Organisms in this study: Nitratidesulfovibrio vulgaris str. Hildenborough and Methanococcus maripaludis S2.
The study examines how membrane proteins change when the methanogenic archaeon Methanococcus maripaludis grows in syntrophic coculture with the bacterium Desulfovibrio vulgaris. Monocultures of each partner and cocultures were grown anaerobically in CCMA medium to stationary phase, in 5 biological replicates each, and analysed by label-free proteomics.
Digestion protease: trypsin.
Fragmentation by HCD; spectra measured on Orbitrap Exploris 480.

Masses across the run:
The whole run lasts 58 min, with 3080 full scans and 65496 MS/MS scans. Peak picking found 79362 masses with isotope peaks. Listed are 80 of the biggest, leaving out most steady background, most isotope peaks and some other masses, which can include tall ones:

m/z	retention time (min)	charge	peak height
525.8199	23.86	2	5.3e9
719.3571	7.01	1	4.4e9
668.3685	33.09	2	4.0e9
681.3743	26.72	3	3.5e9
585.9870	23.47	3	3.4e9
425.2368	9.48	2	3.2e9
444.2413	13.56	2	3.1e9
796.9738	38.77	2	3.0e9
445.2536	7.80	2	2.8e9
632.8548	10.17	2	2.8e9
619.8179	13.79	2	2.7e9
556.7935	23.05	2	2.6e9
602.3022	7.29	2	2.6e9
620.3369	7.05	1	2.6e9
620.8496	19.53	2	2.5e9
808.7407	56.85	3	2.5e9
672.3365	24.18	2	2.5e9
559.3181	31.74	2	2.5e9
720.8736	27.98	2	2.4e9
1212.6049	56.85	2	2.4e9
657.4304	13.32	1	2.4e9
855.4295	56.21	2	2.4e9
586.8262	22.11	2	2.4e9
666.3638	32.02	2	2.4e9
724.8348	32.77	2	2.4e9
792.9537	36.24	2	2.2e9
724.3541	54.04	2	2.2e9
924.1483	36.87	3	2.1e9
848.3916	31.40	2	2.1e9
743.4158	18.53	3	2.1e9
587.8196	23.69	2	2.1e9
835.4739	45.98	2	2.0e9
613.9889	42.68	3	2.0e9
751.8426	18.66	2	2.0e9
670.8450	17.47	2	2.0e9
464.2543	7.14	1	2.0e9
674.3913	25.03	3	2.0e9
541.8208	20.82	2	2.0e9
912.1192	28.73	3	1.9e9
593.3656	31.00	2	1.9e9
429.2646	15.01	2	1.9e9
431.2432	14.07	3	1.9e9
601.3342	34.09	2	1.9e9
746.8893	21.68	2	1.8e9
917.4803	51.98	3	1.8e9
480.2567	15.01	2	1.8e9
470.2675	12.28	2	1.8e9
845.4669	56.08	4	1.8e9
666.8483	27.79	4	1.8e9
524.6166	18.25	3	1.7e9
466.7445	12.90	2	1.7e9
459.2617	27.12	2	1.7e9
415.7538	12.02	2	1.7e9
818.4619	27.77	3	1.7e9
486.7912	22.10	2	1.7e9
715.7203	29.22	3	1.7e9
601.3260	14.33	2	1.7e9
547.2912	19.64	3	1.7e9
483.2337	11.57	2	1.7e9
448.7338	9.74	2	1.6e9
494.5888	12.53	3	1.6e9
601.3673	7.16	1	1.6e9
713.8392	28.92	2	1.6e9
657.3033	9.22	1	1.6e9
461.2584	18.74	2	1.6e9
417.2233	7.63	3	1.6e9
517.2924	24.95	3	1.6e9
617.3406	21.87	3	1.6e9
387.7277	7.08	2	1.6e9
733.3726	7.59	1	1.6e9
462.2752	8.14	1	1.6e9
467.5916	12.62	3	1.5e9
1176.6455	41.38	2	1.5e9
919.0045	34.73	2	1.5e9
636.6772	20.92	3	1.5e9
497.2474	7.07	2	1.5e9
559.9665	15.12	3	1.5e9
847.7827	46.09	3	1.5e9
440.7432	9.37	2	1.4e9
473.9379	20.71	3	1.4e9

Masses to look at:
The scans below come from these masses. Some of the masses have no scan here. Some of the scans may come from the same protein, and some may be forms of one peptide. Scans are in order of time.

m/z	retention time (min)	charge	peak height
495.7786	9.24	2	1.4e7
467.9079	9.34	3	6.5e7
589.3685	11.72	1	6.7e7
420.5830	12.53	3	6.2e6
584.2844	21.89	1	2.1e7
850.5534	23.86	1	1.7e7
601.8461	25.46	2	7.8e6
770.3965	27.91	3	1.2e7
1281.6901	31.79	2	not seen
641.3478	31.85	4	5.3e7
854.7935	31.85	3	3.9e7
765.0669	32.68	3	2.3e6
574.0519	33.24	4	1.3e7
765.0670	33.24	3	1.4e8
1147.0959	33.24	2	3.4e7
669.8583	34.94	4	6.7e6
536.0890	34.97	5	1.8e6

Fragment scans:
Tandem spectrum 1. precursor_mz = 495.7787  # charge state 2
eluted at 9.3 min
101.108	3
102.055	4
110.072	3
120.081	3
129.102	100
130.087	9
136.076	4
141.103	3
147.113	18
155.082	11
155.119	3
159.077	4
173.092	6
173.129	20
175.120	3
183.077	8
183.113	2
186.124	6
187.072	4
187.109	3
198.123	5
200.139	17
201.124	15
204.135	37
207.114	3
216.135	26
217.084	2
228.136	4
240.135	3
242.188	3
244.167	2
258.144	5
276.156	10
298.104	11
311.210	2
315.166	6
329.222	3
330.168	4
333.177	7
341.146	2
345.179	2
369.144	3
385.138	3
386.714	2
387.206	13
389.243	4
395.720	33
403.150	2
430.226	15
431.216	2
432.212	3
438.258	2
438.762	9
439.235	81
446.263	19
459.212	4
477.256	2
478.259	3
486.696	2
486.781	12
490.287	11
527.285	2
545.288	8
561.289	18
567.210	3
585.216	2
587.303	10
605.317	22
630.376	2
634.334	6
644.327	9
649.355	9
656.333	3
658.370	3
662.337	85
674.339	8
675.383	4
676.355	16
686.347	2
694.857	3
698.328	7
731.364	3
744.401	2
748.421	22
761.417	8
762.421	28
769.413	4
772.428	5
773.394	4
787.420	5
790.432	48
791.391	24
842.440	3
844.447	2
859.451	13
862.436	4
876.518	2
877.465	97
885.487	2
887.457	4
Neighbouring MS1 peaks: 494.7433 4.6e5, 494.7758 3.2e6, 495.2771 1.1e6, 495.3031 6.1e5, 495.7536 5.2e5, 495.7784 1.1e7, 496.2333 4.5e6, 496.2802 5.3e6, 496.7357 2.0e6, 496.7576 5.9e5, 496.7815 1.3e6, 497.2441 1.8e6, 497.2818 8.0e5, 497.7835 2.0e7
Peak annotations: 147.113 -> y1 | 204.135 -> y2 | 333.177 -> y3 | 446.263 -> y4 | 561.289 -> y5 | 662.337 -> y6 | 790.432 -> y7 | 395.720 -> y7²⁺ | 877.465 -> y8 | 439.235 -> y8²⁺ | 201.124 -> b2 | 329.222 -> b3 | 545.288 -> b5 | 658.370 -> b6 | 787.420 -> b7 | 844.447 -> b8 | 129.102 -> y1-H2O | 130.087 -> y1-NH3 | 186.124 -> y2-H2O | 187.109 -> y2-NH3 | 315.166 -> y3-H2O | 644.327 -> y6-H2O | 772.428 -> y7-H2O | 386.714 -> y7-H2O²⁺ | 387.206 -> y7-NH3²⁺ | 859.451 -> y8-H2O | 430.226 -> y8-H2O²⁺ | 183.113 -> b2-H2O | 311.210 -> b3-H2O | 527.285 -> b5-H2O | 769.413 -> b7-H2O | 173.129 -> a2 | 159.077 -> int(EG-CO) | 187.072 -> int(EG) | 198.123 -> int(SK-H2O) | 216.135 -> int(SK) | 217.084 -> int(TD) | 330.168 -> int(TDL) | 345.179 -> int(KTD) | 432.212 -> int(SKTD) | 459.212 -> int(TDLE) | 101.108 -> K immonium | 102.055 -> E immonium
Rank 1: ISKTDLEGK
Match probability: 99%
Likely co-fragmented peptide: EADADTIEK (2+, m/z 496.23): 276.156 -> y2 | 389.243 -> y3 | 490.287 -> y4 | 605.317 -> y5 | 676.355 -> y6

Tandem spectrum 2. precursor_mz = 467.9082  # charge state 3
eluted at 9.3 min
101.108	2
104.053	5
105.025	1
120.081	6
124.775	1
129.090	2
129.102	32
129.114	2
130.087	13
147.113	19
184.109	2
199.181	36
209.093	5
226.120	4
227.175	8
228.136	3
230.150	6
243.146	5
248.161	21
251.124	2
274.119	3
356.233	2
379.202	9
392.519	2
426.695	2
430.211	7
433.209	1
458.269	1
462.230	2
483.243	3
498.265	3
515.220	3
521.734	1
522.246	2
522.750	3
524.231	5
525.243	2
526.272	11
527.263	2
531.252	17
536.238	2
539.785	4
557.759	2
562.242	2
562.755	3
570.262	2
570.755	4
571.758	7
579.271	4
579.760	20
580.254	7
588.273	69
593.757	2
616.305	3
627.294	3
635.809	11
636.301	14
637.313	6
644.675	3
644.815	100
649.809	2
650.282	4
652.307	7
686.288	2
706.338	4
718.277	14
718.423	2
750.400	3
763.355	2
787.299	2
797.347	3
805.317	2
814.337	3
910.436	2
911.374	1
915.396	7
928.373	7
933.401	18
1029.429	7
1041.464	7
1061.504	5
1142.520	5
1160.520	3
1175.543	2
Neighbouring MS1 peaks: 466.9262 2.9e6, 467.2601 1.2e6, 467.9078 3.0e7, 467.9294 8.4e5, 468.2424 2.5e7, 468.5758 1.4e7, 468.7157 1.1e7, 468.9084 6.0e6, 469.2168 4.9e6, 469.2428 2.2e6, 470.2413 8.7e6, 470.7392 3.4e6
Peak annotations: no assignments
Rank 1: no reliable match

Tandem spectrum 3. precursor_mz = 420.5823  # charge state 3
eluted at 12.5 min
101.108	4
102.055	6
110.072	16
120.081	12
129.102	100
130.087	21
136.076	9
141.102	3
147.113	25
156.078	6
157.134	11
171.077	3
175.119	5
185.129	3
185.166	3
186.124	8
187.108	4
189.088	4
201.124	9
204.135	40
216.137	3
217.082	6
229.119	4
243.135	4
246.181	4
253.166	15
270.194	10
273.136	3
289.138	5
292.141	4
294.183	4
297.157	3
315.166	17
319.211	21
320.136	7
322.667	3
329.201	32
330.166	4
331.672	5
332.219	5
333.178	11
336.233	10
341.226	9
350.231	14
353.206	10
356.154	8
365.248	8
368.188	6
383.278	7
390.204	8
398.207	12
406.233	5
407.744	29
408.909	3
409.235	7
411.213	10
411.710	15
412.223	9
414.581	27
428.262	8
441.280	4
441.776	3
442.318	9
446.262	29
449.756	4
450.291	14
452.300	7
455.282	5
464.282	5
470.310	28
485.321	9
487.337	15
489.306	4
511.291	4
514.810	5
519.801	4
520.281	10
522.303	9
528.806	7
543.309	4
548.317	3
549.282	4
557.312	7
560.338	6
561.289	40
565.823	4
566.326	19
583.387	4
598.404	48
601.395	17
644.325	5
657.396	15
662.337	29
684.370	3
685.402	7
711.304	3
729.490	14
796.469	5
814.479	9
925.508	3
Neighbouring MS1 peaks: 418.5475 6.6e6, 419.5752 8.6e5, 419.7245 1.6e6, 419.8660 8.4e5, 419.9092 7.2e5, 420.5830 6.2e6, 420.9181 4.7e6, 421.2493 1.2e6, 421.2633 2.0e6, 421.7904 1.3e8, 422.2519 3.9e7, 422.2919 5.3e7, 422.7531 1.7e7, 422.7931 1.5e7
Relative to scan 1, the neutral mass is about 269.18 Da heavier. The peaks in common include scan 1's y1, y2, y3, y4, y5 and y6. Moved by the same mass: that scan's b2 to 470.310 (b4 here), b3 to 598.404 (b5 here), b5 to 814.479 (b7 here).
Peak annotations: 147.113 -> y1 | 204.135 -> y2 | 333.178 -> y3 | 446.262 -> y4 | 561.289 -> y5 | 662.337 -> y6 | 331.672 -> y6²⁺ | 270.194 -> b2 | 383.278 -> b3 | 470.310 -> b4 | 598.404 -> b5 | 350.231 -> b6²⁺ | 814.479 -> b7 | 407.744 -> b7²⁺ | 464.282 -> b8²⁺ | 528.806 -> b9²⁺ | 557.312 -> b10²⁺ | 129.102 -> y1-H2O | 130.087 -> y1-NH3 | 186.124 -> y2-H2O | 187.108 -> y2-NH3 | 315.166 -> y3-H2O | 644.325 -> y6-H2O | 322.667 -> y6-H2O²⁺ | 253.166 -> b2-NH3 | 452.300 -> b4-H2O | 341.226 -> b6-H2O²⁺ | 796.469 -> b7-H2O | 455.282 -> b8-H2O²⁺ | 519.801 -> b9-H2O²⁺ | 548.317 -> b10-H2O²⁺ | 442.318 -> a4 | 414.581 -> prec-H2O³⁺ | 189.088 -> int(TD-CO) | 201.124 -> int(IS) | 216.137 -> int(SK) | 217.082 -> int(TD) | 229.119 -> int(DL) | 243.135 -> int(LE) | 330.166 -> int(TDL) | 485.321 -> int(RISK) | 101.108 -> K immonium | 102.055 -> E immonium
Rank 1: IRISKTDLEGK
Match probability: 99%

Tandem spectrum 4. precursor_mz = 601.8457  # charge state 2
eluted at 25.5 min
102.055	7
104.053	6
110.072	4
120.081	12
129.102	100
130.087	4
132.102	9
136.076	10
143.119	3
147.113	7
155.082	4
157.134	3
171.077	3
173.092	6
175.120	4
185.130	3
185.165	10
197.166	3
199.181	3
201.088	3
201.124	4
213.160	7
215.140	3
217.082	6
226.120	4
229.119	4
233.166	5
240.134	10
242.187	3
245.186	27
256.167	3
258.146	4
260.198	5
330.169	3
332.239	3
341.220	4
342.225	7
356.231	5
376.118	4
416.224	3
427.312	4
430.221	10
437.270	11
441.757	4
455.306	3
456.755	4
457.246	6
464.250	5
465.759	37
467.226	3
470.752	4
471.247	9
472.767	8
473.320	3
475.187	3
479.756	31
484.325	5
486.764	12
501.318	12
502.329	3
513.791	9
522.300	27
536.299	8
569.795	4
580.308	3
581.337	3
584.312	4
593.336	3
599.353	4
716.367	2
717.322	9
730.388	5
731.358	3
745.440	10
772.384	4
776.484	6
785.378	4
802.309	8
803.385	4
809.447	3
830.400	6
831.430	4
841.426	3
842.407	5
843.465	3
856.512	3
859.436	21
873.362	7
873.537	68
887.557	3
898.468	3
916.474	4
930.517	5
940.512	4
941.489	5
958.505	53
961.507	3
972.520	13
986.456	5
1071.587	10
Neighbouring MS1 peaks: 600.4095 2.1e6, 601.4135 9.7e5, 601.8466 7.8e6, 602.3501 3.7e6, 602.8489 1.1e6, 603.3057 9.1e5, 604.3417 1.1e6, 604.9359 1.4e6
Peak annotations: no assignments
Rank 1: not identified

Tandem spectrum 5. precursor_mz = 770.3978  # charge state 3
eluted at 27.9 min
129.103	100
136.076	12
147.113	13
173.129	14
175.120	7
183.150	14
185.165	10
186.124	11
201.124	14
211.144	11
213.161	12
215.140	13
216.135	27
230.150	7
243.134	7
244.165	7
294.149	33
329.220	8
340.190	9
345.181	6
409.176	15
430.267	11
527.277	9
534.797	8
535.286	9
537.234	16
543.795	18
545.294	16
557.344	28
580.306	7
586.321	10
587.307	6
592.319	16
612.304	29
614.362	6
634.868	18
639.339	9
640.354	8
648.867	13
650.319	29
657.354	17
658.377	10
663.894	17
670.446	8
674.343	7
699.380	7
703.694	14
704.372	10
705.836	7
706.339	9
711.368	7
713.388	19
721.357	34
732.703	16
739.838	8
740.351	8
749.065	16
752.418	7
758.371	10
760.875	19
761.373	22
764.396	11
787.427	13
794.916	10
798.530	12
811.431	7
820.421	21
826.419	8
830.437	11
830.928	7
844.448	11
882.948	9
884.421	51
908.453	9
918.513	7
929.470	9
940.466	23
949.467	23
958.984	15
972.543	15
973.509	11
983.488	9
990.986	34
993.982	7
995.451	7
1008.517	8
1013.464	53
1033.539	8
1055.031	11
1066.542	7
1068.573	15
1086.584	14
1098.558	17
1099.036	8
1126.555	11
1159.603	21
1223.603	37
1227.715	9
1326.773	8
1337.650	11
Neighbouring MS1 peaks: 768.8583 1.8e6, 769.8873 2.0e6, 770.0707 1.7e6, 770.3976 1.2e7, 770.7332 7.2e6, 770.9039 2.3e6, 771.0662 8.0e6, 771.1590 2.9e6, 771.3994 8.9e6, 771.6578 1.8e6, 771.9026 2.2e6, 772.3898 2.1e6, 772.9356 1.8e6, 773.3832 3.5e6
Against scan 1, the neutral mass is about 1318.63 Da heavier. Shared peaks include scan 1's b2, b3, b5, b6, b7, b8 and y1. Moved by the same mass, divided by the ion's charge: that scan's y7²⁺ to 1055.031 (y18²⁺ here), y8²⁺ to 1098.558 (y19²⁺ here).
Peak annotations: 147.113 -> y1 | 294.149 -> y2 | 409.176 -> y3 | 537.234 -> y4 | 650.319 -> y5 | 721.357 -> y6 | 884.421 -> y7 | 1013.464 -> y8 | 1126.555 -> y9 | 1223.603 -> y10 | 612.304 -> y10²⁺ | 1337.650 -> y11 | 882.948 -> y15²⁺ | 940.466 -> y16²⁺ | 990.986 -> y17²⁺ | 1055.031 -> y18²⁺ | 703.694 -> y18³⁺ | 1098.558 -> y19²⁺ | 732.703 -> y19³⁺ | 201.124 -> b2 | 329.220 -> b3 | 430.267 -> b4 | 545.294 -> b5 | 658.377 -> b6 | 787.427 -> b7 | 844.448 -> b8 | 972.543 -> b9 | 1086.584 -> b10 | 543.795 -> b10²⁺ | 592.319 -> b11²⁺ | 648.867 -> b12²⁺ | 713.388 -> b13²⁺ | 794.916 -> b14²⁺ | 830.437 -> b15²⁺ | 1008.517 -> b18²⁺ | 129.103 -> y1-H2O | 230.150 -> y2-CH4SO | 345.181 -> y3-CH4SO | 586.321 -> y5-CH4SO | 657.354 -> y6-CH4SO | 820.421 -> y7-CH4SO | 949.467 -> y8-CH4SO | 995.451 -> y8-H2O | 1159.603 -> y10-CH4SO | 580.306 -> y10-CH4SO²⁺ | 958.984 -> y17-CH4SO²⁺ | 527.277 -> b5-H2O | 1068.573 -> b10-H2O | 535.286 -> b10-NH3²⁺ | 704.372 -> b13-H2O²⁺ | 173.129 -> a2 | 749.065 -> prec-CH4SO³⁺ | 764.396 -> prec-H2O³⁺ | 183.150 -> int(PL-CO) | 186.124 -> int(GK) | 211.144 -> int(PL) | 215.140 -> int(LE-CO) | 216.135 -> int(SK) | 243.134 -> int(LE) | 340.190 -> int(PLE) | 136.076 -> Y immonium
Rank 1: ISKTDLEGKNPLEYALQDM[Oxidation]K
Match probability: 99%

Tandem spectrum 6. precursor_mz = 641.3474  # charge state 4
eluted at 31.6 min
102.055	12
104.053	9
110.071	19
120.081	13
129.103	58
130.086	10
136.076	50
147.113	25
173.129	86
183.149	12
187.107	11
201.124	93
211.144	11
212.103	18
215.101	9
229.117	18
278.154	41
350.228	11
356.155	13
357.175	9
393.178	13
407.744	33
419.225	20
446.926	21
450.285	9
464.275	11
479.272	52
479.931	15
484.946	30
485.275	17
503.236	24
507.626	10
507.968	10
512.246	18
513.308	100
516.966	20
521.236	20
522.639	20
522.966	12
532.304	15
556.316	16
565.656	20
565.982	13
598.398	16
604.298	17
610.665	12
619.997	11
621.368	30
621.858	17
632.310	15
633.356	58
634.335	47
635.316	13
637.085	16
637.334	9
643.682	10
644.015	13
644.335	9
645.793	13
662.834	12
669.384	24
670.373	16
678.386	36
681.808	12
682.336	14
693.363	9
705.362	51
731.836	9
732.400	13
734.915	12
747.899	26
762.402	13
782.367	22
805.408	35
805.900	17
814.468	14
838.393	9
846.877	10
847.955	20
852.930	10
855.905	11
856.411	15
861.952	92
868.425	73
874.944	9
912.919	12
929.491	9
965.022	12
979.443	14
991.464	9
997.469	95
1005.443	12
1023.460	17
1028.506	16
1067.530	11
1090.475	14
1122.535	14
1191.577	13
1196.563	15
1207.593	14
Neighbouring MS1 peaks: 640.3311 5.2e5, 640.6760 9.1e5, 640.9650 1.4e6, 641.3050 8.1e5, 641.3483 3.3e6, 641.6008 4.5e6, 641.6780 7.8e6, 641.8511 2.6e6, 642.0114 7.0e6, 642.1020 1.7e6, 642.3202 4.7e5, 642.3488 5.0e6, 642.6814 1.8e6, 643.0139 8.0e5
Compared with scan 3, this peptide measures about 1302.64 Da heavier. Shared peaks include scan 3's b5, b6²⁺, b7, b7²⁺ and y1.
Peak annotations: 147.113 -> y1 | 278.154 -> y2 | 393.178 -> y3 | 521.236 -> y4 | 634.335 -> y5 | 705.362 -> y6 | 868.425 -> y7 | 997.469 -> y8 | 1207.593 -> y10 | 604.298 -> y10²⁺ | 874.944 -> y15²⁺ | 598.398 -> b5 | 350.228 -> b6²⁺ | 814.468 -> b7 | 407.744 -> b7²⁺ | 621.368 -> b11²⁺ | 678.386 -> b12²⁺ | 484.946 -> b13³⁺ | 522.639 -> b14³⁺ | 565.656 -> b15³⁺ | 929.491 -> b16²⁺ | 619.997 -> b16³⁺ | 965.022 -> b17²⁺ | 643.682 -> b17³⁺ | 762.402 -> b20³⁺ | 129.103 -> y1-H2O | 130.086 -> y1-NH3 | 503.236 -> y4-H2O | 979.443 -> y8-H2O | 669.384 -> b12-H2O²⁺ | 637.085 -> prec-NH3⁴⁺ | 357.175 -> int(LQD) | 102.055 -> E immonium | 104.053 -> M immonium | 136.076 -> Y immonium | 637.334 -> prec-NH3⁴⁺ M+1 | 644.015 -> b17³⁺ M+1
Rank 1: IRISKTDLEGKNPLEYALQDMK
Match probability: 99%
Likely co-fragmented peptide: SILDGLKEGDYVTISNAK (3+, m/z 641.68): 201.124 -> b2 | 419.225 -> y4 | 532.304 -> y5 | 633.356 -> y6 | 1067.530 -> y10

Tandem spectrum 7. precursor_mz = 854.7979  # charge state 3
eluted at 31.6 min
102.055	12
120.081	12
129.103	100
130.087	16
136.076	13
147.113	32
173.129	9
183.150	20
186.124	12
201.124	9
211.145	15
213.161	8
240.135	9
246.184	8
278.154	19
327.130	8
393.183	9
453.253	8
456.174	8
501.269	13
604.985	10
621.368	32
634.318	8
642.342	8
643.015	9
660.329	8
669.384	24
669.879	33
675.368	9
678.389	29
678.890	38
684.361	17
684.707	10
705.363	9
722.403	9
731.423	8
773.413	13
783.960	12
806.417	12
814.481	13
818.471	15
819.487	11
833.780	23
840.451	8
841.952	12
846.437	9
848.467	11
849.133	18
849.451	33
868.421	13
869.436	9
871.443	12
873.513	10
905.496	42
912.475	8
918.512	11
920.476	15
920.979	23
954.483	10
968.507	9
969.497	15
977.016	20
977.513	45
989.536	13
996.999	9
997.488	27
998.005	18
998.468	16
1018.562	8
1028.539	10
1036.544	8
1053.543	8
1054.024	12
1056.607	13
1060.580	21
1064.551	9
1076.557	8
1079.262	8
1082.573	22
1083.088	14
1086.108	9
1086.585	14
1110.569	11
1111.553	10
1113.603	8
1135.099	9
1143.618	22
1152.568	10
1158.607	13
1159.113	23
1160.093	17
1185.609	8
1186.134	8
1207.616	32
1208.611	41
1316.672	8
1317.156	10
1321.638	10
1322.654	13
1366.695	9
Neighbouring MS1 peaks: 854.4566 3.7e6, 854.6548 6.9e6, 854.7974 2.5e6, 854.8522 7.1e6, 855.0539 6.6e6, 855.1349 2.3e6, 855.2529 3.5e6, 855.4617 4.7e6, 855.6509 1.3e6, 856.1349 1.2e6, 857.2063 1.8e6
The same neutral mass as scan 6, at another charge and at about the same time. Shared peaks include scan 6's b11²⁺, b12²⁺, y1, y2, y3, y6, y7 and y10.
Peak annotations: 147.113 -> y1 | 278.154 -> y2 | 393.183 -> y3 | 634.318 -> y5 | 705.363 -> y6 | 868.421 -> y7 | 1110.569 -> y9 | 1207.616 -> y10 | 1321.638 -> y11 | 814.481 -> b7 | 1056.607 -> b9 | 621.368 -> b11²⁺ | 678.389 -> b12²⁺ | 1208.611 -> b21²⁺ | 129.103 -> y1-H2O | 130.087 -> y1-NH3 | 669.384 -> b12-H2O²⁺ | 669.879 -> b12-NH3²⁺ | 920.979 -> b16-NH3²⁺ | 102.055 -> E immonium | 136.076 -> Y immonium | 678.890 -> b12²⁺ M+1
Rank 1: IRISKTDLEGKNPLEYALQDMK
Match probability: 99%

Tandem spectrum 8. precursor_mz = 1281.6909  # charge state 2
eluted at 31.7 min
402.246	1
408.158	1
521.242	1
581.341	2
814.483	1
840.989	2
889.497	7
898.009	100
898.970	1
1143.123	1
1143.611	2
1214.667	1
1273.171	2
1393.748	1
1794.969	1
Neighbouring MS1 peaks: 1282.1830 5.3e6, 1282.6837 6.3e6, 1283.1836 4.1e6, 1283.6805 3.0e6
Peak annotations: 521.242 -> y4 | 814.483 -> b7 | 1143.123 -> b20²⁺ | 1273.171 -> prec-NH3²⁺
Rank 1: IRISKTDLEGKNPLEYALQDMK
Match probability: 60%

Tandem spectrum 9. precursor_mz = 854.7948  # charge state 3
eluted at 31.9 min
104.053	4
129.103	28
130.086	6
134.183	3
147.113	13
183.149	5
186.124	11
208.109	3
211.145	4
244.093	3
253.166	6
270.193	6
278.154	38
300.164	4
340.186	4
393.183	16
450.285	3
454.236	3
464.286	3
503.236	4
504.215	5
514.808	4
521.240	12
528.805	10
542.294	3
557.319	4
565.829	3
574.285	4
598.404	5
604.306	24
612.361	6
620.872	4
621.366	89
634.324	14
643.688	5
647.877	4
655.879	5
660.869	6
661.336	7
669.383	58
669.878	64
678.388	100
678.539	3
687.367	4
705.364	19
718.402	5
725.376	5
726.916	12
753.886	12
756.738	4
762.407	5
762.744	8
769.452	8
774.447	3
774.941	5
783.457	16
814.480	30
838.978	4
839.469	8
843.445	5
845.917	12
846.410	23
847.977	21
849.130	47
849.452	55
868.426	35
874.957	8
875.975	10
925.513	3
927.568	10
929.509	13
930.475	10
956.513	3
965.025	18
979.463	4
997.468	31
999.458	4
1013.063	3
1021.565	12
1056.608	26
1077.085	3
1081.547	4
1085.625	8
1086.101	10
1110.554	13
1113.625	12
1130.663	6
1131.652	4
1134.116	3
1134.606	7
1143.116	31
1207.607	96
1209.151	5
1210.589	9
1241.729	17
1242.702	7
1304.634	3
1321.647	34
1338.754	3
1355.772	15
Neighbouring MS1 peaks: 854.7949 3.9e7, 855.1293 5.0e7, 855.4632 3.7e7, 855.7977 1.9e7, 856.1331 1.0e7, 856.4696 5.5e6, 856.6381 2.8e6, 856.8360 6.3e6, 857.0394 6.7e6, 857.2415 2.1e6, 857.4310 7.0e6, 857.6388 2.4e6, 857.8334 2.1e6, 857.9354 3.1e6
Same neutral mass as scan 6, in a different charge state and at about the same time. The peaks in common include that scan's y4, y5, y6, y7, y8, y10, y10²⁺ and y15²⁺.
Peak annotations: 147.113 -> y1 | 278.154 -> y2 | 393.183 -> y3 | 521.240 -> y4 | 634.324 -> y5 | 705.364 -> y6 | 868.426 -> y7 | 997.468 -> y8 | 1110.554 -> y9 | 1207.607 -> y10 | 604.306 -> y10²⁺ | 1321.647 -> y11 | 725.376 -> y12²⁺ | 753.886 -> y13²⁺ | 874.957 -> y15²⁺ | 270.193 -> b2 | 598.404 -> b5 | 814.480 -> b7 | 927.568 -> b8 | 464.286 -> b8²⁺ | 1056.608 -> b9 | 528.805 -> b9²⁺ | 1113.625 -> b10 | 557.319 -> b10²⁺ | 1241.729 -> b11 | 621.366 -> b11²⁺ | 1355.772 -> b12 | 678.388 -> b12²⁺ | 726.916 -> b13²⁺ | 783.457 -> b14²⁺ | 847.977 -> b15²⁺ | 929.509 -> b16²⁺ | 965.025 -> b17²⁺ | 1021.565 -> b18²⁺ | 1143.116 -> b20²⁺ | 129.103 -> y1-H2O | 130.086 -> y1-NH3 | 504.215 -> y4-NH3 | 979.463 -> y8-H2O | 1304.634 -> y11-NH3 | 1081.547 -> y19-H2O²⁺ | 253.166 -> b2-NH3 | 612.361 -> b11-H2O²⁺ | 669.383 -> b12-H2O²⁺ | 669.878 -> b12-NH3²⁺ | 718.402 -> b13-NH3²⁺ | 774.447 -> b14-H2O²⁺ | 774.941 -> b14-NH3²⁺ | 838.978 -> b15-H2O²⁺ | 839.469 -> b15-NH3²⁺ | 956.513 -> b17-NH3²⁺ | 1013.063 -> b18-NH3²⁺ | 1077.085 -> b19-NH3²⁺ | 1134.116 -> b20-H2O²⁺ | 1134.606 -> b20-NH3²⁺ | 183.149 -> int(PL-CO) | 186.124 -> int(GK) | 211.145 -> int(PL) | 244.093 -> int(QD) | 340.186 -> int(PLE) | 574.285 -> int(PLEYA) | 104.053 -> M immonium
Rank 1: IRISKTDLEGKNPLEYALQDMK
Match probability: 99%

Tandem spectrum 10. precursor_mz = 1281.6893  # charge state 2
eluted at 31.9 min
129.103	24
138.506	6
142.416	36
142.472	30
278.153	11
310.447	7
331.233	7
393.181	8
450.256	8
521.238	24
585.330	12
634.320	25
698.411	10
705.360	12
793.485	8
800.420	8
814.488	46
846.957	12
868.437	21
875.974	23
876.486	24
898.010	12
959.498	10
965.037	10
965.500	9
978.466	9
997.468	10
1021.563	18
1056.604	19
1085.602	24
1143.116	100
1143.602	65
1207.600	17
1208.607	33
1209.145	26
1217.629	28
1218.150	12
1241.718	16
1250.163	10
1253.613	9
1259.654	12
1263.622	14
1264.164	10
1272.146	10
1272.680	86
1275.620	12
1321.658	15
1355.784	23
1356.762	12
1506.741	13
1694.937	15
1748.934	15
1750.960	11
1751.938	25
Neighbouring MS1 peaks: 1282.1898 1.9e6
Same neutral mass as scan 9, in a different charge state and at about the same time. Shared peaks include that scan's y3, y4, y5, y6, y7, y8, y10 and y11.
Peak annotations: 278.153 -> y2 | 393.181 -> y3 | 521.238 -> y4 | 634.320 -> y5 | 705.360 -> y6 | 868.437 -> y7 | 997.468 -> y8 | 1207.600 -> y10 | 1321.658 -> y11 | 1506.741 -> y13 | 814.488 -> b7 | 1056.604 -> b9 | 1241.718 -> b11 | 1355.784 -> b12 | 1694.937 -> b15 | 965.037 -> b17²⁺ | 1021.563 -> b18²⁺ | 1085.602 -> b19²⁺ | 1143.116 -> b20²⁺ | 1208.607 -> b21²⁺ | 129.103 -> y1-H2O | 1272.680 -> prec-H2O²⁺
Rank 1: IRISKTDLEGKNPLEYALQDMK
Match probability: 99%

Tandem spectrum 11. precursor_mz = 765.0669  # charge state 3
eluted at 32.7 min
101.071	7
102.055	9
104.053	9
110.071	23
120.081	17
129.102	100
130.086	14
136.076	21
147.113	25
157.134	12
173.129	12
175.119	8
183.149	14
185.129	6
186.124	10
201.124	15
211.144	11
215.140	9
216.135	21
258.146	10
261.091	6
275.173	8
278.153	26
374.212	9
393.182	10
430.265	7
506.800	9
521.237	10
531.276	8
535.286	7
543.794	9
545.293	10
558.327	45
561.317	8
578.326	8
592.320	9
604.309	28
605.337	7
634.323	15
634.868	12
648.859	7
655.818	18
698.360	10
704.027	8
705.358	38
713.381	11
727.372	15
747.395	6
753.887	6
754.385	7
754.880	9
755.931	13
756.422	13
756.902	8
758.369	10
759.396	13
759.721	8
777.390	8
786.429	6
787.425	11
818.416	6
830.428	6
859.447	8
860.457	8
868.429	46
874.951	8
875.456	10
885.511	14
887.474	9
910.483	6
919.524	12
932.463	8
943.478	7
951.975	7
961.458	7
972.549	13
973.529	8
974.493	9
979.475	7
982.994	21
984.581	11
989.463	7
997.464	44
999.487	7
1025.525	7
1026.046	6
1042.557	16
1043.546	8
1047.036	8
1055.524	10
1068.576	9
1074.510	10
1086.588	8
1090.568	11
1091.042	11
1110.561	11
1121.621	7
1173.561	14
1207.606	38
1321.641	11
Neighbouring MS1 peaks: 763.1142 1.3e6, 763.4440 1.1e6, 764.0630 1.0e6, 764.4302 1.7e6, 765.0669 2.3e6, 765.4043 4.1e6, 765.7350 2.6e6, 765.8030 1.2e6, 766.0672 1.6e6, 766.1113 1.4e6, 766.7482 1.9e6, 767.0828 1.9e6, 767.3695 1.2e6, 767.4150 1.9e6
Compared with scan 5, this peptide measures about 15.99 Da lighter. Recurring here: scan 5's b9, b10, b10²⁺, b11²⁺, b12²⁺, b13²⁺, b15²⁺ and y1. Shifted by that mass: that scan's y2 to 278.153, y3 to 393.182, y4 to 521.237, y5 to 634.323, y6 to 705.358.
Peak annotations: 147.113 -> y1 | 278.153 -> y2 | 393.182 -> y3 | 521.237 -> y4 | 634.323 -> y5 | 705.358 -> y6 | 868.429 -> y7 | 997.464 -> y8 | 1110.561 -> y9 | 1207.606 -> y10 | 604.309 -> y10²⁺ | 1321.641 -> y11 | 753.887 -> y13²⁺ | 818.416 -> y14²⁺ | 874.951 -> y15²⁺ | 932.463 -> y16²⁺ | 982.994 -> y17²⁺ | 1047.036 -> y18²⁺ | 698.360 -> y18³⁺ | 1090.568 -> y19²⁺ | 727.372 -> y19³⁺ | 201.124 -> b2 | 430.265 -> b4 | 545.293 -> b5 | 787.425 -> b7 | 972.549 -> b9 | 1086.588 -> b10 | 543.794 -> b10²⁺ | 592.320 -> b11²⁺ | 648.859 -> b12²⁺ | 713.381 -> b13²⁺ | 830.428 -> b15²⁺ | 129.102 -> y1-H2O | 130.086 -> y1-NH3 | 1068.576 -> b10-H2O | 535.286 -> b10-NH3²⁺ | 173.129 -> a2 | 759.396 -> prec-NH3³⁺ | 157.134 -> int(AL-CO) | 183.149 -> int(PL-CO) | 185.129 -> int(AL) | 186.124 -> int(GK) | 211.144 -> int(PL) | 216.135 -> int(SK) | 101.071 -> Q immonium | 102.055 -> E immonium | 104.053 -> M immonium | 136.076 -> Y immonium | 754.385 -> y13²⁺ M+1 | 754.880 -> y13²⁺ M+2 | 875.456 -> y15²⁺ M+1
Rank 1: ISKTDLEGKNPLEYALQDMK
Match probability: 99%

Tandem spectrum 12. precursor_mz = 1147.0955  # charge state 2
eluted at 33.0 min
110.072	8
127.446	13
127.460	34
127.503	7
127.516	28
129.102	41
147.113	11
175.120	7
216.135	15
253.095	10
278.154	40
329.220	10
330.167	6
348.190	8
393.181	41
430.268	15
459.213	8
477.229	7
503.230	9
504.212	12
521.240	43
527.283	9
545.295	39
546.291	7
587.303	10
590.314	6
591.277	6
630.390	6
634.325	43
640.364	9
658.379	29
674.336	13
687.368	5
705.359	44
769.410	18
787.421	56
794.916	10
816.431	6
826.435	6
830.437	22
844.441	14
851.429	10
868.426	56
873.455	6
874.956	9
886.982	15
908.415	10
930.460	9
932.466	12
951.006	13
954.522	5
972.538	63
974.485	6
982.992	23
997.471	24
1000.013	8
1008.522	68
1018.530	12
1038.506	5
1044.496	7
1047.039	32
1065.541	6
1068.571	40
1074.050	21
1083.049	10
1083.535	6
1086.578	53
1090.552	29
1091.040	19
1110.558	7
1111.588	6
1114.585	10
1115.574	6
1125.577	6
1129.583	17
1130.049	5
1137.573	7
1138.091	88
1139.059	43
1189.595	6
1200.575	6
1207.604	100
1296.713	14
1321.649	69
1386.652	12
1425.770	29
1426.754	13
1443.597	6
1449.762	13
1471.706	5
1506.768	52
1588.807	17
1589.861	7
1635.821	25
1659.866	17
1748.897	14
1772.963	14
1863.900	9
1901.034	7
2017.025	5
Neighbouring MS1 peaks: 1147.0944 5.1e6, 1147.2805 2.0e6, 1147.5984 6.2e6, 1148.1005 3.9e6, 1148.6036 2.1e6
Same neutral mass as scan 11, in a different charge state and at about the same time. The peaks in common include scan 11's y9, y10, y11, y15²⁺, y16²⁺, y17²⁺, y18²⁺ and y19²⁺.
Peak annotations: 147.113 -> y1 | 278.154 -> y2 | 393.181 -> y3 | 521.240 -> y4 | 634.325 -> y5 | 705.359 -> y6 | 868.426 -> y7 | 997.471 -> y8 | 1110.558 -> y9 | 1207.604 -> y10 | 1321.649 -> y11 | 1449.762 -> y12 | 1506.768 -> y13 | 1635.821 -> y14 | 1748.897 -> y15 | 874.956 -> y15²⁺ | 932.466 -> y16²⁺ | 982.992 -> y17²⁺ | 1047.039 -> y18²⁺ | 1090.552 -> y19²⁺ | 329.220 -> b3 | 430.268 -> b4 | 545.295 -> b5 | 658.379 -> b6 | 787.421 -> b7 | 844.441 -> b8 | 972.538 -> b9 | 1086.578 -> b10 | 1296.713 -> b12 | 1425.770 -> b13 | 794.916 -> b14²⁺ | 1659.866 -> b15 | 830.437 -> b15²⁺ | 1772.963 -> b16 | 886.982 -> b16²⁺ | 951.006 -> b17²⁺ | 1008.522 -> b18²⁺ | 1074.050 -> b19²⁺ | 129.102 -> y1-H2O | 503.230 -> y4-H2O | 504.212 -> y4-NH3 | 1189.595 -> y10-H2O | 974.485 -> y17-NH3²⁺ | 527.283 -> b5-H2O | 640.364 -> b6-H2O | 769.410 -> b7-H2O | 826.435 -> b8-H2O | 954.522 -> b9-H2O | 1068.571 -> b10-H2O | 1000.013 -> b18-NH3²⁺ | 1065.541 -> b19-NH3²⁺ | 1138.091 -> prec-H2O²⁺ | 216.135 -> int(SK) | 330.167 -> int(TDL) | 348.190 -> int(YAL) | 459.213 -> int(TDLE)
Rank 1: ISKTDLEGKNPLEYALQDMK
Match probability: 99%

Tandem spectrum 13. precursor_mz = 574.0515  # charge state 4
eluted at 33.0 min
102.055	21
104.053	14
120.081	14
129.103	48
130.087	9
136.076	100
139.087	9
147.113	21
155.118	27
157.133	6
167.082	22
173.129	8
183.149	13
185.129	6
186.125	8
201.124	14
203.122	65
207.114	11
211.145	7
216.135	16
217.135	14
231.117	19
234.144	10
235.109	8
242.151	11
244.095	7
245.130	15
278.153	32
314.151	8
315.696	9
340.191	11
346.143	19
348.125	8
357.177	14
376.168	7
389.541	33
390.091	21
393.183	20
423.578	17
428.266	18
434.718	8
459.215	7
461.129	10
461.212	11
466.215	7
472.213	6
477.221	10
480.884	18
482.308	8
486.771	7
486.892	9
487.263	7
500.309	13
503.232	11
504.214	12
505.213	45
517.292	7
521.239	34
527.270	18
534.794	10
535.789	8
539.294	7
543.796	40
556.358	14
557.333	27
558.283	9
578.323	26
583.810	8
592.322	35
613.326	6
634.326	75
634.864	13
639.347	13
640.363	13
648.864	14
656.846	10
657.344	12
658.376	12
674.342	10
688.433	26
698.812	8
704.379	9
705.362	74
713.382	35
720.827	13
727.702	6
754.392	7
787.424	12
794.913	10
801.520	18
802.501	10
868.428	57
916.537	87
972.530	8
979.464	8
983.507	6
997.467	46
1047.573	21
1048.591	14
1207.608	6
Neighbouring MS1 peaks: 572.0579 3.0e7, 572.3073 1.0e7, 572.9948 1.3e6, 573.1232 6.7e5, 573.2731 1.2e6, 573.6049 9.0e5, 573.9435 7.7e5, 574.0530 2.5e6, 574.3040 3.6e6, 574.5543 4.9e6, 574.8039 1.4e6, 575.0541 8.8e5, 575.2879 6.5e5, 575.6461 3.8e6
The same neutral mass as scan 12, in a different charge state and at about the same time. Recurring here: scan 12's y2, y3, y4, y5, y6, y7, y8 and y10.
Peak annotations: 147.113 -> y1 | 278.153 -> y2 | 393.183 -> y3 | 521.239 -> y4 | 634.326 -> y5 | 705.362 -> y6 | 868.428 -> y7 | 434.718 -> y7²⁺ | 997.467 -> y8 | 1207.608 -> y10 | 201.124 -> b2 | 658.376 -> b6 | 787.424 -> b7 | 972.530 -> b9 | 486.771 -> b9²⁺ | 543.796 -> b10²⁺ | 592.322 -> b11²⁺ | 648.864 -> b12²⁺ | 713.382 -> b13²⁺ | 794.913 -> b14²⁺ | 129.103 -> y1-H2O | 130.087 -> y1-NH3 | 503.232 -> y4-H2O | 504.214 -> y4-NH3 | 979.464 -> y8-H2O | 640.363 -> b6-H2O | 534.794 -> b10-H2O²⁺ | 583.810 -> b11-NH3²⁺ | 704.379 -> b13-H2O²⁺ | 173.129 -> a2 | 157.133 -> int(AL-CO) | 183.149 -> int(PL-CO) | 185.129 -> int(AL) | 186.125 -> int(GK) | 207.114 -> int(YA-CO) | 211.145 -> int(PL) | 216.135 -> int(SK) | 235.109 -> int(YA) | 242.151 -> int(LQ) | 244.095 -> int(QD) | 357.177 -> int(LQD) | 102.055 -> E immonium | 104.053 -> M immonium | 136.076 -> Y immonium
Rank 1: ISKTDLEGKNPLEYALQDMK
Match probability: 99%

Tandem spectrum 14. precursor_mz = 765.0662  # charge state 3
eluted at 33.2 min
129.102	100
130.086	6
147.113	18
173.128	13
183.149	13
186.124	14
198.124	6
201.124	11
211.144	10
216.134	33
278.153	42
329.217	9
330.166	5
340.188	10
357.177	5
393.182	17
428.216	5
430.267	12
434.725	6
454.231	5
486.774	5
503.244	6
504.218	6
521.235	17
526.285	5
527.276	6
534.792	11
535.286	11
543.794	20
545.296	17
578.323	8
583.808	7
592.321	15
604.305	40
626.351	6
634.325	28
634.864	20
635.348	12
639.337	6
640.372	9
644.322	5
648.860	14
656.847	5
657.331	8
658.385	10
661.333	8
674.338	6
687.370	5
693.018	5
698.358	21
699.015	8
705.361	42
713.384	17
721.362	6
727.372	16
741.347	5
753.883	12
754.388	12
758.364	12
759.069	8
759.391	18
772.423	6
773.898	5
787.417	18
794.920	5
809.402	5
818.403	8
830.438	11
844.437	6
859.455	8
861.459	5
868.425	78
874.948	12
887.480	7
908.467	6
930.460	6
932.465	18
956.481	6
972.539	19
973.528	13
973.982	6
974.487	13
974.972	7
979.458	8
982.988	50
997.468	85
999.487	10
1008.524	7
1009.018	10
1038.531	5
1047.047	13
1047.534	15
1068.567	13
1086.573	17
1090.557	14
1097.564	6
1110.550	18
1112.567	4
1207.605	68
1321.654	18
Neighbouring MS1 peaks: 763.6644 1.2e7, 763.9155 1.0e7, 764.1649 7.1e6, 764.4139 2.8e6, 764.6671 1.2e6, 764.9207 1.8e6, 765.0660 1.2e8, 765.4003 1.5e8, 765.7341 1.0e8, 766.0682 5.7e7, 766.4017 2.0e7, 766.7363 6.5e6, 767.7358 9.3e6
The same neutral mass as scan 13, in a different charge state and at about the same time. The peaks in common include that scan's y2, y3, y4, y5, y6, y7, y8 and y10.
Peak annotations: 147.113 -> y1 | 278.153 -> y2 | 393.182 -> y3 | 521.235 -> y4 | 634.325 -> y5 | 705.361 -> y6 | 868.425 -> y7 | 997.468 -> y8 | 1110.550 -> y9 | 1207.605 -> y10 | 604.305 -> y10²⁺ | 1321.654 -> y11 | 661.333 -> y11²⁺ | 753.883 -> y13²⁺ | 818.403 -> y14²⁺ | 874.948 -> y15²⁺ | 932.465 -> y16²⁺ | 982.988 -> y17²⁺ | 1047.047 -> y18²⁺ | 698.358 -> y18³⁺ | 1090.557 -> y19²⁺ | 727.372 -> y19³⁺ | 201.124 -> b2 | 329.217 -> b3 | 430.267 -> b4 | 545.296 -> b5 | 658.385 -> b6 | 787.417 -> b7 | 844.437 -> b8 | 972.539 -> b9 | 486.774 -> b9²⁺ | 1086.573 -> b10 | 543.794 -> b10²⁺ | 592.321 -> b11²⁺ | 648.860 -> b12²⁺ | 713.384 -> b13²⁺ | 794.920 -> b14²⁺ | 830.438 -> b15²⁺ | 1008.524 -> b18²⁺ | 129.102 -> y1-H2O | 130.086 -> y1-NH3 | 504.218 -> y4-NH3 | 979.458 -> y8-H2O | 809.402 -> y14-H2O²⁺ | 973.982 -> y17-H2O²⁺ | 974.487 -> y17-NH3²⁺ | 1038.531 -> y18-NH3²⁺ | 527.276 -> b5-H2O | 640.372 -> b6-H2O | 1068.567 -> b10-H2O | 534.792 -> b10-H2O²⁺ | 535.286 -> b10-NH3²⁺ | 583.808 -> b11-NH3²⁺ | 173.128 -> a2 | 759.069 -> prec-H2O³⁺ | 759.391 -> prec-NH3³⁺ | 183.149 -> int(PL-CO) | 186.124 -> int(GK) | 198.124 -> int(SK-H2O) | 211.144 -> int(PL) | 216.134 -> int(SK) | 330.166 -> int(TDL) | 340.188 -> int(PLE) | 357.177 -> int(LQD) | 428.216 -> int(ALQD) | 454.231 -> int(NPLE) | 687.370 -> int(PLEYAL) | 754.388 -> y13²⁺ M+1 | 1009.018 -> b18²⁺ M+1
Rank 1: ISKTDLEGKNPLEYALQDMK
Match probability: 99%

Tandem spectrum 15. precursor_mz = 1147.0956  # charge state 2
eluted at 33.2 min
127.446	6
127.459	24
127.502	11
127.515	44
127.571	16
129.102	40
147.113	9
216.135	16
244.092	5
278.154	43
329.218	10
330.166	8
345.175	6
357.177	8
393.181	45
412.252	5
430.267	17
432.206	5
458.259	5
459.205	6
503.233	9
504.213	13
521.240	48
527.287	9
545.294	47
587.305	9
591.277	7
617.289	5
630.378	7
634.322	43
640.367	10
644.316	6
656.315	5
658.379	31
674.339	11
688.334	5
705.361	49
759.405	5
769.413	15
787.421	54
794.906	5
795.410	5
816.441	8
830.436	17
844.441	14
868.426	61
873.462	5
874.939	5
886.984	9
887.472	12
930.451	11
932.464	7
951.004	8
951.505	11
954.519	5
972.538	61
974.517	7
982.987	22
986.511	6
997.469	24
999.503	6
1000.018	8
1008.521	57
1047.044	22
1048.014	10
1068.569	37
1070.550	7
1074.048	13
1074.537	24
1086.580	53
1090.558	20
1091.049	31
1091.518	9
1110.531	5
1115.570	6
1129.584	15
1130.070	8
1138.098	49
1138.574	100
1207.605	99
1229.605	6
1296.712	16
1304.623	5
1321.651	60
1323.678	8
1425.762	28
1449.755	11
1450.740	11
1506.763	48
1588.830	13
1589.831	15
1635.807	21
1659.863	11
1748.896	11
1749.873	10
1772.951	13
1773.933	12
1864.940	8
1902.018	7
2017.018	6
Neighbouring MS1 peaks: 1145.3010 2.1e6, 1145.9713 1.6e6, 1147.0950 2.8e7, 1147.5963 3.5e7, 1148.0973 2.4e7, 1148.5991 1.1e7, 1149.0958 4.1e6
Same neutral mass as scan 14, at another charge and at about the same time. Recurring here: that scan's y7, y8, y10, y11, y16²⁺, y17²⁺, y18²⁺ and y19²⁺.
Peak annotations: 147.113 -> y1 | 278.154 -> y2 | 393.181 -> y3 | 521.240 -> y4 | 634.322 -> y5 | 705.361 -> y6 | 868.426 -> y7 | 997.469 -> y8 | 1207.605 -> y10 | 1321.651 -> y11 | 1449.755 -> y12 | 1506.763 -> y13 | 1635.807 -> y14 | 1748.896 -> y15 | 932.464 -> y16²⁺ | 982.987 -> y17²⁺ | 1047.044 -> y18²⁺ | 1090.558 -> y19²⁺ | 329.218 -> b3 | 430.267 -> b4 | 545.294 -> b5 | 658.379 -> b6 | 787.421 -> b7 | 844.441 -> b8 | 972.538 -> b9 | 1086.580 -> b10 | 1296.712 -> b12 | 1425.762 -> b13 | 1588.830 -> b14 | 1659.863 -> b15 | 830.436 -> b15²⁺ | 1772.951 -> b16 | 886.984 -> b16²⁺ | 951.004 -> b17²⁺ | 1008.521 -> b18²⁺ | 1074.048 -> b19²⁺ | 129.102 -> y1-H2O | 503.233 -> y4-H2O | 504.213 -> y4-NH3 | 688.334 -> y6-NH3 | 1304.623 -> y11-NH3 | 412.252 -> b4-H2O | 527.287 -> b5-H2O | 640.367 -> b6-H2O | 769.413 -> b7-H2O | 954.519 -> b9-H2O | 1068.569 -> b10-H2O | 1138.098 -> prec-H2O²⁺ | 1138.574 -> prec-NH3²⁺ | 216.135 -> int(SK) | 244.092 -> int(QD) | 330.166 -> int(TDL) | 345.175 -> int(KTD) | 357.177 -> int(LQD) | 458.259 -> int(KTDL) | 951.505 -> b17²⁺ M+1 | 1589.831 -> b14 M+1
Rank 1: ISKTDLEGKNPLEYALQDMK
Match probability: 99%

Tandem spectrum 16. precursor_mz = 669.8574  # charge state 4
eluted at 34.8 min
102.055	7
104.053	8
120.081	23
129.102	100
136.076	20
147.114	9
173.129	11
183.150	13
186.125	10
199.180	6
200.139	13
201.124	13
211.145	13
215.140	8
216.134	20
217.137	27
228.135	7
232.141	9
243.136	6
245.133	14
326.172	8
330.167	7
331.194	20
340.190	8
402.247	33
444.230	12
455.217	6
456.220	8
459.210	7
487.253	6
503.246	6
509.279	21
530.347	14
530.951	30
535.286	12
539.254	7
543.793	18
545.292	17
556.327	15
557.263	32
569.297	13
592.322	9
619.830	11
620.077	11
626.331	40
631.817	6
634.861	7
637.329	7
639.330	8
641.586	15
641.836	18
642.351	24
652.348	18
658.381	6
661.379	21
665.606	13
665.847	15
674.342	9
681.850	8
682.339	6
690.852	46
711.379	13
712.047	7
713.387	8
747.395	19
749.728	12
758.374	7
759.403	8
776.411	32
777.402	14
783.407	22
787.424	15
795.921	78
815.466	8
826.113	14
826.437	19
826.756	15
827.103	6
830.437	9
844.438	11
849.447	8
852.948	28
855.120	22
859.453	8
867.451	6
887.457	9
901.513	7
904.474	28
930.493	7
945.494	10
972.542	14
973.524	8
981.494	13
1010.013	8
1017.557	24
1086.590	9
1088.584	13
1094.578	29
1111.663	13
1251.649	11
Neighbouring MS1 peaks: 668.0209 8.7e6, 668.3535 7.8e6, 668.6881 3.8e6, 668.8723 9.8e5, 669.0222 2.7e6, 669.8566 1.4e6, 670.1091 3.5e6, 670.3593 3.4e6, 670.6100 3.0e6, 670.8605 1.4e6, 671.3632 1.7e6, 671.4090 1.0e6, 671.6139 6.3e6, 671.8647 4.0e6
Against scan 11, the neutral mass is about 383.22 Da heavier. Shared peaks include scan 11's b5, b7, b9, b10, b10²⁺, b11²⁺, b13²⁺ and b15²⁺. Shifted by that mass: scan 11's y1 to 530.347 (y5 here), y2 to 661.379 (y6 here), y3 to 776.411 (y7 here), y4 to 904.474 (y8 here), y5 to 1017.557 (y9 here).
Peak annotations: 232.141 -> y2 | 402.247 -> y4 | 530.347 -> y5 | 661.379 -> y6 | 331.194 -> y6²⁺ | 776.411 -> y7 | 904.474 -> y8 | 1017.557 -> y9 | 509.279 -> y9²⁺ | 1088.584 -> y10 | 1251.649 -> y11 | 626.331 -> y11²⁺ | 690.852 -> y12²⁺ | 747.395 -> y13²⁺ | 795.921 -> y14²⁺ | 530.951 -> y14³⁺ | 852.948 -> y15²⁺ | 945.494 -> y17²⁺ | 1010.013 -> y18²⁺ | 711.379 -> y19³⁺ | 749.728 -> y20³⁺ | 783.407 -> y21³⁺ | 826.113 -> y22³⁺ | 619.830 -> y22⁴⁺ | 855.120 -> y23³⁺ | 641.586 -> y23⁴⁺ | 201.124 -> b2 | 545.292 -> b5 | 658.381 -> b6 | 787.424 -> b7 | 844.438 -> b8 | 972.542 -> b9 | 1086.590 -> b10 | 543.793 -> b10²⁺ | 592.322 -> b11²⁺ | 713.387 -> b13²⁺ | 830.437 -> b15²⁺ | 887.457 -> y8-NH3 | 444.230 -> y8-NH3²⁺ | 681.850 -> y12-H2O²⁺ | 682.339 -> y12-NH3²⁺ | 826.437 -> b8-H2O | 535.286 -> b10-NH3²⁺ | 173.129 -> a2 | 665.606 -> prec-NH3⁴⁺ | 183.150 -> int(PL-CO) | 186.125 -> int(GK) | 211.145 -> int(PL) | 215.140 -> int(LE-CO) | 216.134 -> int(SK) | 228.135 -> int(GIG) | 243.136 -> int(LE) | 330.167 -> int(TDL) | 340.190 -> int(PLE) | 459.210 -> int(TDLE) | 102.055 -> E immonium | 104.053 -> M immonium | 136.076 -> Y immonium | 620.077 -> y22⁴⁺ M+1 | 641.836 -> y23⁴⁺ M+1
Rank 1: ISKTDLEGKNPLEYALQDMKGIGR
Match probability: 99%

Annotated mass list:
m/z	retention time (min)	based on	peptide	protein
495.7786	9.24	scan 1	ISKTDLEGK	rps13
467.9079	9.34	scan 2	unknown	-
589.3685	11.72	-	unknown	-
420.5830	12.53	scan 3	IRISKTDLEGK	rps13
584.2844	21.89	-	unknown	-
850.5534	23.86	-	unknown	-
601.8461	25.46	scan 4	unknown	-
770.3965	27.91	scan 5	ISKTDLEGKNPLEYALQDM[Oxidation]K	rps13
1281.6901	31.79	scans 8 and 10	IRISKTDLEGKNPLEYALQDMK	rps13
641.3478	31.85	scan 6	IRISKTDLEGKNPLEYALQDMK	rps13
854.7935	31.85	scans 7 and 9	IRISKTDLEGKNPLEYALQDMK	rps13
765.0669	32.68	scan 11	ISKTDLEGKNPLEYALQDMK	rps13
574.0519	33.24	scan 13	ISKTDLEGKNPLEYALQDMK	rps13
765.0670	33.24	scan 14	ISKTDLEGKNPLEYALQDMK	rps13
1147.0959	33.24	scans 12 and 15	ISKTDLEGKNPLEYALQDMK	rps13
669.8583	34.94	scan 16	ISKTDLEGKNPLEYALQDMKGIGR	rps13
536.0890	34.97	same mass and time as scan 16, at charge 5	ISKTDLEGKNPLEYALQDMKGIGR	rps13

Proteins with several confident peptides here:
- Scans 1, 3, 5, 6, 7, 9, 10, 11, 12, 13, 14, 15 and 16: 5 peptides of Small ribosomal subunit protein uS13 (rps13, Q6LXN1). These scans cover residues 10-35 of its 149 residues. Scan 8 may belong here too.